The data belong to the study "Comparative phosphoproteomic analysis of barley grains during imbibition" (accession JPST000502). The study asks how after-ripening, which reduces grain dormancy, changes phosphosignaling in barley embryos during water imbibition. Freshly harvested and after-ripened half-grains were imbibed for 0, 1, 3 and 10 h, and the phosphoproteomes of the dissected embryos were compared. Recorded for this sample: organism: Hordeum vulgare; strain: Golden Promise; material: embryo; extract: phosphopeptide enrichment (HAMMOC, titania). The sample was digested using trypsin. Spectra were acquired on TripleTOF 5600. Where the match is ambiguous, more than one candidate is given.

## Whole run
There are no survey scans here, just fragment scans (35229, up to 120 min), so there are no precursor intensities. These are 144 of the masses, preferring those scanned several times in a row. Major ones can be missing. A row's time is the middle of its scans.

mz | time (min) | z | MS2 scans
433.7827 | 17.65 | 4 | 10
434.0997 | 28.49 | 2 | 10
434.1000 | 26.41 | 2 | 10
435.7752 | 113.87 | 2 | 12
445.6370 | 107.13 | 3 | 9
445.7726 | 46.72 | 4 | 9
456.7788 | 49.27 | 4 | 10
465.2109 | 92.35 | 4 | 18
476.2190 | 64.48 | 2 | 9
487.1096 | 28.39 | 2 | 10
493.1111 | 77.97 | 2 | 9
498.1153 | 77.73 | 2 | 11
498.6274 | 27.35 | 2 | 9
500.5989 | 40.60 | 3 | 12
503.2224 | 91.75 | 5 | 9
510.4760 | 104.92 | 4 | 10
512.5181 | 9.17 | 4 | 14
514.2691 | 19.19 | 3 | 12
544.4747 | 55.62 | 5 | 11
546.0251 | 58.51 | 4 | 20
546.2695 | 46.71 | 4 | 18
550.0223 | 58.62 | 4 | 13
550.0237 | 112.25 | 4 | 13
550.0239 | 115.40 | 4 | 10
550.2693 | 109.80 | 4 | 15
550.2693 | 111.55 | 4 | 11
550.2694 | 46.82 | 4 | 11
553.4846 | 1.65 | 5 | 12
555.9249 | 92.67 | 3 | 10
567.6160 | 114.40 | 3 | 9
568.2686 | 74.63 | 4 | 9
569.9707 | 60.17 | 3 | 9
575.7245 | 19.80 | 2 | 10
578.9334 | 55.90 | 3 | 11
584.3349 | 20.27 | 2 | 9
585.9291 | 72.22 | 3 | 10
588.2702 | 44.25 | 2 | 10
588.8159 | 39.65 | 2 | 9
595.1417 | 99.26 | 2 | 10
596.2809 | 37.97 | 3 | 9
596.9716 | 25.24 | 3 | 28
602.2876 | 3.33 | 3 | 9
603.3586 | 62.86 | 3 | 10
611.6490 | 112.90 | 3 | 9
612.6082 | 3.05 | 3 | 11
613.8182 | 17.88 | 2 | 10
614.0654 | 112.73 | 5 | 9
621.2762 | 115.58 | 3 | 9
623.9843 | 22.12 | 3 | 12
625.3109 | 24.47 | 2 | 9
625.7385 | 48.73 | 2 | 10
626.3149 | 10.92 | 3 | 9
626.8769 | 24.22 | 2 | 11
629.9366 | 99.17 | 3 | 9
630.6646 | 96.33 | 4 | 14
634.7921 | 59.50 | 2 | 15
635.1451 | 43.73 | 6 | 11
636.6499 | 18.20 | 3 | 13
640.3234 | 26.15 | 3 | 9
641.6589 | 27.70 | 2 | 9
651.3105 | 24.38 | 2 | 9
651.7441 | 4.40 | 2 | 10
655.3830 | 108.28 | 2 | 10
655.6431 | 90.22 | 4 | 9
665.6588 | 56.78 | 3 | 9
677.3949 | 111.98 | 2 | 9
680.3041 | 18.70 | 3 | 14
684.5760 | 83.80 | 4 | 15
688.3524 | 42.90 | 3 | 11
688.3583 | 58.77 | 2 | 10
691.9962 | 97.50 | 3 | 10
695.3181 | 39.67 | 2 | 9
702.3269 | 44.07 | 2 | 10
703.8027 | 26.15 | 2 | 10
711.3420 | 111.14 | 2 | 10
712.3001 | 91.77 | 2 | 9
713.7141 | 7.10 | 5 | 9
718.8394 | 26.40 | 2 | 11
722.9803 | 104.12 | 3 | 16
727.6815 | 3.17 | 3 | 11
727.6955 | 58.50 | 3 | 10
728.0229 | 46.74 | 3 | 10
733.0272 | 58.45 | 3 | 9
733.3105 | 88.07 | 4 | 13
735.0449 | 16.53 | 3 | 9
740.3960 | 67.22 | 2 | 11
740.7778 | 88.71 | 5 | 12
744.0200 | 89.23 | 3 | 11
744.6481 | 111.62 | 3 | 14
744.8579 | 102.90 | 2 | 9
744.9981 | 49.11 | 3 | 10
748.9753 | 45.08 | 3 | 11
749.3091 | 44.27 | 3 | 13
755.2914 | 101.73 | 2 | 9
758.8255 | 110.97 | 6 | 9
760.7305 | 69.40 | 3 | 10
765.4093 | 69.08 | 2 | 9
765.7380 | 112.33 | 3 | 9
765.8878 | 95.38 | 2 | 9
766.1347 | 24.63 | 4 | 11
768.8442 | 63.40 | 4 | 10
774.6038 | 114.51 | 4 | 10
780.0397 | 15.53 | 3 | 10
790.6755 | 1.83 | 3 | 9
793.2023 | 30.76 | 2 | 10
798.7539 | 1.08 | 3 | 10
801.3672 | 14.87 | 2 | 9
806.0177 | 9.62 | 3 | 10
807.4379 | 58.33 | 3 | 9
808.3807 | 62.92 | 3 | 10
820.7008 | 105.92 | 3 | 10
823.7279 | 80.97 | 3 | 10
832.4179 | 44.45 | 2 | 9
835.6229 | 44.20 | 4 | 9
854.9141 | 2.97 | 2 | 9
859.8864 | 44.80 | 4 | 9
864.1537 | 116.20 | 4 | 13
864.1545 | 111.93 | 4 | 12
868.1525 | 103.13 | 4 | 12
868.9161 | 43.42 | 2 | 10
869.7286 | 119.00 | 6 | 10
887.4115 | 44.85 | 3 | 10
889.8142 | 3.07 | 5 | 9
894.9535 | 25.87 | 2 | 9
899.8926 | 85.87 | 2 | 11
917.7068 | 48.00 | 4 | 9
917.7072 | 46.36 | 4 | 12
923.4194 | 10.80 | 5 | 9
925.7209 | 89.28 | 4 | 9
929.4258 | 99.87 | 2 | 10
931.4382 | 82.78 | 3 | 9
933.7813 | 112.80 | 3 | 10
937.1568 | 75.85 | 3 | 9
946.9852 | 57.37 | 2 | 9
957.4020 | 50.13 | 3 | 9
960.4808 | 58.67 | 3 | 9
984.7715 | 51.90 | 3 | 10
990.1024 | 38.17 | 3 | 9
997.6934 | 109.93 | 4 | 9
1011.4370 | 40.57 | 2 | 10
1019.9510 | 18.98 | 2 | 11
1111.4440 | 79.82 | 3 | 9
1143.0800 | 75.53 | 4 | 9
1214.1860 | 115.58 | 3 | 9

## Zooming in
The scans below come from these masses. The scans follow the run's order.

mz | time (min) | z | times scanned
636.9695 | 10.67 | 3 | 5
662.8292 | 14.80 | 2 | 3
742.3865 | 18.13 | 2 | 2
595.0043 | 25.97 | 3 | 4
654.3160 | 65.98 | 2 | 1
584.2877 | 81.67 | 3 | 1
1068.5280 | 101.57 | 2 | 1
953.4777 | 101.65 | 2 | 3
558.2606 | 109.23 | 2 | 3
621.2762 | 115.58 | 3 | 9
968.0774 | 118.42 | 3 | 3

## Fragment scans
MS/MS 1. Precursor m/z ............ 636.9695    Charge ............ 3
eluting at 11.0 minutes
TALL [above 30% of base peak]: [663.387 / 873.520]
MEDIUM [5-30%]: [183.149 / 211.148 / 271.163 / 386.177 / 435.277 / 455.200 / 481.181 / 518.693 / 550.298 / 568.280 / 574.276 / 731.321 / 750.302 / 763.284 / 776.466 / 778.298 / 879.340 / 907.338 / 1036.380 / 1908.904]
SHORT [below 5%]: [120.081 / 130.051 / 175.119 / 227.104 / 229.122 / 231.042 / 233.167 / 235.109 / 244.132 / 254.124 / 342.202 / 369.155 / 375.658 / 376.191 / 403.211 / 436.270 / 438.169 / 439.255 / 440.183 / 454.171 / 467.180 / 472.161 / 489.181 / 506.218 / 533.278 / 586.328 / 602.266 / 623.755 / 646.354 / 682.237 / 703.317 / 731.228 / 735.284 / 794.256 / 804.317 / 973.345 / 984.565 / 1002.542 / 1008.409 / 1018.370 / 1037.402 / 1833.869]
Plausible peptides:
1. NRDC[Glutathione]LEPLLDFLR	80%
Explained peaks:
175.119: y1
435.277: y3
550.298: y4
663.387: y5
776.466: y6
873.520: y7
386.177: b3
794.256: b4
907.338: b5
454.171: b5^2+
1036.380: b6
518.693: b6^2+
623.755: b8^2+
533.278: y4-NH3
646.354: y5-NH3
984.565: y8-H2O
254.124: b2-NH3
369.155: b3-NH3
1018.370: b6-H2O
879.340: a5
227.104: int EP
342.202: int LLD
439.255: int PLLD
120.081: imm(F)

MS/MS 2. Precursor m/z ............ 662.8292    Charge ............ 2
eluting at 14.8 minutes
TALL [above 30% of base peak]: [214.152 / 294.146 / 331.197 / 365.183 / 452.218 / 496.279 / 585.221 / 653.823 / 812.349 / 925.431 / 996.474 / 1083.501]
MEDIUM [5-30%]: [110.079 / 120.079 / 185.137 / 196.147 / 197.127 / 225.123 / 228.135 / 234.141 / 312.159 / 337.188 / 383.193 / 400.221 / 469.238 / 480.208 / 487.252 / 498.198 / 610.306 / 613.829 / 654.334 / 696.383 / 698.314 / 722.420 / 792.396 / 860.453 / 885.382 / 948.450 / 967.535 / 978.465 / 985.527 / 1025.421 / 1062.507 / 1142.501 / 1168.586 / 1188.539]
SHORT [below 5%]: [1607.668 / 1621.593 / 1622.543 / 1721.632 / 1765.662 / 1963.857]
Plausible peptides:
1. QISALNISS[Phospho]PSK	95%
Explained peaks:
234.141: y2
331.197: y3
498.198: y4
585.221: y5
698.314: y6
812.349: y7
925.431: y8
996.474: y9
1083.501: y10
400.221: b4
487.252: y5-H3PO4
978.465: y9-H2O
985.527: y10-H3PO4
225.123: b2-NH3
312.159: b3-NH3
383.193: b4-NH3
496.279: b5-NH3
722.420: b7-H2O
214.152: a2
613.829: precursor-H3PO4^2+
653.823: precursor-H2O^2+
228.135: int LN

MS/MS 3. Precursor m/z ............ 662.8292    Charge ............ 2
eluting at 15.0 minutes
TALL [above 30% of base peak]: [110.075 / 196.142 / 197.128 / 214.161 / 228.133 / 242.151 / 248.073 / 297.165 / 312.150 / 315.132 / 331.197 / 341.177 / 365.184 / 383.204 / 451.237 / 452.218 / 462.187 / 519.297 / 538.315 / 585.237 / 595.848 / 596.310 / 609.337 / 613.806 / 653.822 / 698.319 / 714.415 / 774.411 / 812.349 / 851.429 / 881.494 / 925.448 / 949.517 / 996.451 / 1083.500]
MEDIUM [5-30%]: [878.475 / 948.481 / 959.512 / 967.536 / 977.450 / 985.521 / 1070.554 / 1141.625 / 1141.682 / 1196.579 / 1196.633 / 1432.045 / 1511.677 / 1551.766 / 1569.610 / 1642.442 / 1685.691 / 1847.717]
The same precursor as scan 2 and at about the same time. The peaks in common include that scan's y3, y6, y7, y8 and y10.
Plausible peptides:
1. QISALNISS[Phospho]PSK	80%
2. QISALNIS[Phospho]SPSK	15%
These differ only in where the modification sits.
Explained peaks (top candidate):
331.197: y3
585.237: y5
698.319: y6
812.349: y7
925.448: y8
1083.500: y10
1196.579: y11
242.151: b2
985.521: y10-H3PO4
312.150: b3-NH3
609.337: b6-H2O
977.450: b9-NH3
653.822: precursor-H2O^2+

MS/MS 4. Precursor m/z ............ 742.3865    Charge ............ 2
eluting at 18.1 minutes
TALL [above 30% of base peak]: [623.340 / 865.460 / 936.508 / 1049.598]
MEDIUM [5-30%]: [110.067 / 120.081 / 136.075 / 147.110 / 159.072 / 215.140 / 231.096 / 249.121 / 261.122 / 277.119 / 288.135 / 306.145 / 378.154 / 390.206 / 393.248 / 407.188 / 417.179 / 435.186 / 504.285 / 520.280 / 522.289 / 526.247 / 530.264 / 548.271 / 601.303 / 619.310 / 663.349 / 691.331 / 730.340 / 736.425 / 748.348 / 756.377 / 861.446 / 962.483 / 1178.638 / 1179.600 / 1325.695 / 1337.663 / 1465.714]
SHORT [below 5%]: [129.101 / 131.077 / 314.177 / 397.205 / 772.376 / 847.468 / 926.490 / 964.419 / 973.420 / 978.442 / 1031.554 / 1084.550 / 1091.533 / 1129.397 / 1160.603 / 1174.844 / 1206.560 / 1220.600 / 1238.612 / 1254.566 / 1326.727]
Plausible peptides:
1. SAFELAEITEFVK	99%
Explained peaks:
393.248: y3
522.289: y4
623.340: y5
736.425: y6
865.460: y7
936.508: y8
1049.598: y9
1178.638: y10
1325.695: y11
663.349: y11^2+
306.145: b3
435.186: b4
548.271: b5
619.310: b6
748.348: b7
861.446: b8
962.483: b9
1091.533: b10
1238.612: b11
1337.663: b12
129.101: y1-H2O
504.285: y4-H2O
847.468: y7-H2O
1160.603: y10-H2O
288.135: b3-H2O
417.179: b4-H2O
530.264: b5-H2O
601.303: b6-H2O
730.340: b7-H2O
1220.600: b11-H2O
520.280: a5
215.140: int IT
231.096: int TE
249.121: int FE-CO
277.119: int FE
120.081: imm(F)

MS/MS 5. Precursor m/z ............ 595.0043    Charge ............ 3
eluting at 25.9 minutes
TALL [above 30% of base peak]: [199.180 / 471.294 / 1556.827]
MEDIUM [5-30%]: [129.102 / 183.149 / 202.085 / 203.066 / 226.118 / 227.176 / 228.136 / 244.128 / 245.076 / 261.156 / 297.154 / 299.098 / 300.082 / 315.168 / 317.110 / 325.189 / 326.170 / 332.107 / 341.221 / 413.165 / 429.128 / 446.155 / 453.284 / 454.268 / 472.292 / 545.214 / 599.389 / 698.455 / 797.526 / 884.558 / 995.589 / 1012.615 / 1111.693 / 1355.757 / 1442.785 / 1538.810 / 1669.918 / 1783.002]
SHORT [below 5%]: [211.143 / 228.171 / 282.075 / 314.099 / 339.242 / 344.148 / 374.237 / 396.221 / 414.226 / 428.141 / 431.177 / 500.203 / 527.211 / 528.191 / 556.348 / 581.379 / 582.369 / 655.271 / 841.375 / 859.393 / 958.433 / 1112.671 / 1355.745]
Plausible peptides:
1. LINSDEVQSVVKPINK	65%
2. IINSDEVQSVVKPLNK	35%
The I/L forms fit the peaks equally well.
Explained peaks (top candidate):
261.156: y2
374.237: y3
471.294: y4
599.389: y5
698.455: y6
797.526: y7
884.558: y8
1012.615: y9
1111.693: y10
556.348: y10^2+
1355.757: y12
1442.785: y13
1556.827: y14
1669.918: y15
227.176: b2
341.221: b3
129.102: y1-H2O
244.128: y2-NH3
453.284: y4-H2O
454.268: y4-NH3
582.369: y5-NH3
995.589: y9-NH3
1538.810: y14-H2O
199.180: a2
1783.002: precursor
183.149: int PI-CO
203.066: int SD
211.143: int PI
228.136: int IN
228.171: int VK
245.076: int DE
297.154: int INS-H2O
299.098: int NSD-H2O
314.099: int SDE-H2O
315.168: int INS
317.110: int NSD
325.189: int PIN
332.107: int SDE
339.242: int KPI
344.148: int DEV
431.177: int SDEV
446.155: int NSDE

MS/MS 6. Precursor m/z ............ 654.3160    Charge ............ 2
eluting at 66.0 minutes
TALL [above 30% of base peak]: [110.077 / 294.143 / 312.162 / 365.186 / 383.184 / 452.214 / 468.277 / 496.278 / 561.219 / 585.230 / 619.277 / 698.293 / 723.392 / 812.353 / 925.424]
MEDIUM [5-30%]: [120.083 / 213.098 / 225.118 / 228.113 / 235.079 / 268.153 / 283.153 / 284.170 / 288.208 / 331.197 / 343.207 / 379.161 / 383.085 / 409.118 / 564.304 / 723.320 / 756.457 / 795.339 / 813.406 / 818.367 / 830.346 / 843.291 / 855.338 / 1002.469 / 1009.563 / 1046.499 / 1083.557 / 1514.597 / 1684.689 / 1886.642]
Relative to scan 2, the neutral mass is about 17.03 Da lighter. Shared peaks include scan 2's y3, y5, y7 and y8.
Plausible peptides:
1. [Gln->pyro-Glu]-QISALNISS[Phospho]PSK	65%
2. [Gln->pyro-Glu]-QISALNIS[Phospho]SPSK	15%
3. [Gln->pyro-Glu]-QISALNISSPS[Phospho]K	5%
These differ only in where the modification sits.
Explained peaks (top candidate):
331.197: y3
585.230: y5
812.353: y7
925.424: y8
312.162: b3
496.278: b5
723.392: b7
795.339: y7-NH3
294.143: b3-H2O
365.186: b4-H2O

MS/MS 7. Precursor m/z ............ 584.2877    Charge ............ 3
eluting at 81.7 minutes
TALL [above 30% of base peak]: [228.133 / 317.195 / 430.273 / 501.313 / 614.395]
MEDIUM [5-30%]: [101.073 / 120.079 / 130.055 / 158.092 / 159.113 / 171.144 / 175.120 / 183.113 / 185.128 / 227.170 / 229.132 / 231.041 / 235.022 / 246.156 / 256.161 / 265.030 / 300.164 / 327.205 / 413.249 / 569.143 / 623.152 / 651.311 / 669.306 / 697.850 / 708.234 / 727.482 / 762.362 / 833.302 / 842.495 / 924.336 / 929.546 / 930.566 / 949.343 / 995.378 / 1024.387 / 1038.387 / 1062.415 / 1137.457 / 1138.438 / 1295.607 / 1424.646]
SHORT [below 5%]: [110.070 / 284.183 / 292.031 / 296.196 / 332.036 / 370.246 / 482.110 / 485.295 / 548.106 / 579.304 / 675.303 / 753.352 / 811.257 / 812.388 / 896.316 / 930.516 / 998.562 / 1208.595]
Plausible peptides:
1. GAVVSC[Glutathione]SDILALAAR	90%
Explained peaks:
175.120: y1
246.156: y2
317.195: y3
430.273: y4
501.313: y5
614.395: y6
727.482: y7
842.495: y8
929.546: y9
669.306: y10^2+
1424.646: y11
762.362: y12^2+
228.133: b3
327.205: b4
1024.387: b8
1137.457: b9
158.092: y1-NH3
229.132: y2-NH3
300.164: y3-NH3
413.249: y4-NH3
753.352: y12-H2O^2+
101.073: a2
185.128: int LA

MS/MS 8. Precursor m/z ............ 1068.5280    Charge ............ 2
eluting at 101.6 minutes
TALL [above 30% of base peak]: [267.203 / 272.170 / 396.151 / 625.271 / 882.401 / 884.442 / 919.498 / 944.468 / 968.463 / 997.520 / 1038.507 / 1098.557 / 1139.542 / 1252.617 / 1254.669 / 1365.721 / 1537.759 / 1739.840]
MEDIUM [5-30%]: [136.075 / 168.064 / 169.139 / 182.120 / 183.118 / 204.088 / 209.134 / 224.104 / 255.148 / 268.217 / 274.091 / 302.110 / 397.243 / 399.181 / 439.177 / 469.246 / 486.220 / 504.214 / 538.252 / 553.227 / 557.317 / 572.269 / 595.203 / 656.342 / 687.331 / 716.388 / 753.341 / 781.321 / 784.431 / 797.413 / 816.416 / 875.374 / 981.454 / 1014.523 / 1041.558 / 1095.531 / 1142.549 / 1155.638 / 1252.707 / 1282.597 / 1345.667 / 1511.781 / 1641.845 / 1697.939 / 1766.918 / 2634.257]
Plausible peptides:
1. LSPVSDGDIITGVSGLSVS[Phospho]PR	98%
Explained peaks:
272.170: y2
439.177: y3
625.271: y5
882.401: y8
1038.507: y10
1139.542: y11
1252.617: y12
1365.721: y13
1537.759: y15
1739.840: y17
968.463: y19^2+
397.243: b4
884.442: b9
997.520: b10
1098.557: b11
1254.669: b13
1511.781: b16
255.148: y2-NH3
784.431: y8-H3PO4
1041.558: y11-H3PO4
1641.845: y17-H3PO4
919.498: y19-H3PO4^2+
753.341: b8-H2O
1766.918: b19-H3PO4

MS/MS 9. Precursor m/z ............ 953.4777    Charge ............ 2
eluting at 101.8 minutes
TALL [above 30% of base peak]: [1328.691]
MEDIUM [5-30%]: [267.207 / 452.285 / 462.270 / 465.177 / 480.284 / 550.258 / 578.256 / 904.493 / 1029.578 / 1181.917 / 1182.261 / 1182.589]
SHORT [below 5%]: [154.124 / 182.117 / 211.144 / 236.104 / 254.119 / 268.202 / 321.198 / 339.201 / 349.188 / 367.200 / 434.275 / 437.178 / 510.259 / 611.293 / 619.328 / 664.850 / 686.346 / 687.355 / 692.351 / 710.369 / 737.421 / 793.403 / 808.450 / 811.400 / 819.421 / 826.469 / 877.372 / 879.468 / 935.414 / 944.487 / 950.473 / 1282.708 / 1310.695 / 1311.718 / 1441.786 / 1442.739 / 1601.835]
Plausible peptides:
1. SS[Phospho]PLIPSDPITVTIEEK	55%
2. S[Phospho]SPLIPSDPITVTIEEK	35%
These differ only in where the modification sits.
Explained peaks (top candidate):
619.328: y5
1029.578: y9
1328.691: y12
664.850: y12^2+
1441.786: y13
826.469: y15^2+
465.177: b4
578.256: b5
877.372: b8
1310.695: y12-H2O
367.200: b4-H3PO4
480.284: b5-H3PO4
437.178: a4
550.258: a5
904.493: precursor-H3PO4^2+
944.487: precursor-H2O^2+
211.144: int PL

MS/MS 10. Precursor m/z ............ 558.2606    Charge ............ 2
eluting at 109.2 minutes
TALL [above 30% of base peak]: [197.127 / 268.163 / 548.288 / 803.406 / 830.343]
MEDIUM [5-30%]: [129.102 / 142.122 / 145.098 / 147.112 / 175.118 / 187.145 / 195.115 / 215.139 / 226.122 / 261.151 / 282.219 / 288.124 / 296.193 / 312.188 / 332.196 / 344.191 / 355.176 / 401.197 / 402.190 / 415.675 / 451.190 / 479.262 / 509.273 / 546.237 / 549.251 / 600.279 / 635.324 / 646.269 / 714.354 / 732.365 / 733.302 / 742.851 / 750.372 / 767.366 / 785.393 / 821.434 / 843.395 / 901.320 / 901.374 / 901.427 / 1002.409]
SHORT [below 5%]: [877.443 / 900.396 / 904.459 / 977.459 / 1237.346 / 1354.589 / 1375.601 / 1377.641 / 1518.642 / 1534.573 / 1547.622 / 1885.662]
Plausible peptides:
1. LTAPSS[Phospho]FANK	95%
Explained peaks:
147.112: y1
261.151: y2
332.196: y3
479.262: y4
646.269: y5
733.302: y6
830.343: y7
415.675: y7^2+
901.374: y8
451.190: y8^2+
215.139: b2
129.102: y1-H2O
548.288: y5-H3PO4
635.324: y6-H3PO4
732.365: y7-H3PO4
803.406: y8-H3PO4
904.459: y9-H3PO4
197.127: b2-H2O
268.163: b3-H2O
187.145: a2
509.273: precursor-H3PO4^2+
549.251: precursor-H2O^2+

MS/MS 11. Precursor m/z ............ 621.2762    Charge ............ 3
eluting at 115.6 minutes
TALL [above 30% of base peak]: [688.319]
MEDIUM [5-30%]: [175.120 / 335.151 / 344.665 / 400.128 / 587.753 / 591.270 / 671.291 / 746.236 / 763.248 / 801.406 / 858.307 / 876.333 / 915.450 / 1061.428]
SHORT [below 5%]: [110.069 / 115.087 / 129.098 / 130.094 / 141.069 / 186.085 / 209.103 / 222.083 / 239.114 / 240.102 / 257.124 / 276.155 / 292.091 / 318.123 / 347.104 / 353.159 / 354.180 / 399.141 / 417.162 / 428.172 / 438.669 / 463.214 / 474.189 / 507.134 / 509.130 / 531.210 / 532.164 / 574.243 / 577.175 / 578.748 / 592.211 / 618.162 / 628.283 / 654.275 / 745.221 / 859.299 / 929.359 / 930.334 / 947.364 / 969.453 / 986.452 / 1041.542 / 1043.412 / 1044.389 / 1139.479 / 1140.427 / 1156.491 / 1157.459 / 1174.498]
Plausible peptides:
1. QQC[Carbamidomethyl]C[Carbamidomethyl]GELANIPQQC[Carbamidomethyl]R	99%
Explained peaks:
175.120: y1
335.151: y2
463.214: y3
591.270: y4
688.319: y5
344.665: y5^2+
801.406: y6
915.450: y7
257.124: b2
417.162: b3
577.175: b4
763.248: b6
876.333: b7
947.364: b8
1061.428: b9
1174.498: b10
318.123: y2-NH3
574.243: y4-NH3
671.291: y5-NH3
969.453: y8-NH3
239.114: b2-H2O
240.102: b2-NH3
399.141: b3-H2O
400.128: b3-NH3
746.236: b6-NH3
858.307: b7-H2O
859.299: b7-NH3
929.359: b8-H2O
930.334: b8-NH3
1043.412: b9-H2O
1044.389: b9-NH3
1156.491: b10-H2O
1157.459: b10-NH3
347.104: int C[Carbamidomethyl]GE
354.180: int PQQ
507.134: int C[Carbamidomethyl]C[Carbamidomethyl]GE

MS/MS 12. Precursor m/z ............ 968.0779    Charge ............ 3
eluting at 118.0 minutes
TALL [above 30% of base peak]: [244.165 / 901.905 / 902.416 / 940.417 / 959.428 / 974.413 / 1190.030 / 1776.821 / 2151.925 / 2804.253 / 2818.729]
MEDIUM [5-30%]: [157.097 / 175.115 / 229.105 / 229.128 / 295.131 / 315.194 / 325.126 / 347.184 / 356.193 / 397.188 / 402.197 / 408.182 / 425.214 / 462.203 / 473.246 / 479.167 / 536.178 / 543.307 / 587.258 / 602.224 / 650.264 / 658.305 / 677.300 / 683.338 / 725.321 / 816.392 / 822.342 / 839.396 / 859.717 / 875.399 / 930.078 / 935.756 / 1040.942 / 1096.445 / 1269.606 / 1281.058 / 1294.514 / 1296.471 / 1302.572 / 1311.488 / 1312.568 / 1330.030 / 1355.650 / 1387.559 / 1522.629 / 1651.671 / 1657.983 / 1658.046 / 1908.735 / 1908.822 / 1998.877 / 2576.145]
Plausible peptides:
1. MPS[Phospho]QNIADESNVSHDSHEETAVEAPK	90%
Explained peaks:
244.165: y2
543.307: y5
1312.568: y12
725.321: y13^2+
875.399: y16^2+
1040.942: y19^2+
2151.925: y20
1190.030: y22^2+
229.105: b2
1294.514: b23^2+
1330.030: b24^2+
974.413: y18-H2O^2+
2576.145: y24-H3PO4
1281.058: b24-H3PO4^2+
356.193: int QNI

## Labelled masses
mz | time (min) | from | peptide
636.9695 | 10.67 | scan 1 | NRDC[Glutathione]LEPLLDFLR (uncertain)
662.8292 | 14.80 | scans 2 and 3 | QISALNISS[Phospho]PSK
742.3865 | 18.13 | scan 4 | SAFELAEITEFVK
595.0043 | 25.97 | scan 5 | LINSDEVQSVVKPINK (I or L uncertain)
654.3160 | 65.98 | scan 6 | [Gln->pyro-Glu]-QISALNISS[Phospho]PSK (site uncertain)
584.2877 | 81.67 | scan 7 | GAVVSC[Glutathione]SDILALAAR
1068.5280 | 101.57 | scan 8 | LSPVSDGDIITGVSGLSVS[Phospho]PR
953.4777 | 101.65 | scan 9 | SS[Phospho]PLIPSDPITVTIEEK (site uncertain)
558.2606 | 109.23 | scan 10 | LTAPSS[Phospho]FANK
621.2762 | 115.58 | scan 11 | QQC[Carbamidomethyl]C[Carbamidomethyl]GELANIPQQC[Carbamidomethyl]R
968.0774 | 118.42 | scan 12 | MPS[Phospho]QNIADESNVSHDSHEETAVEAPK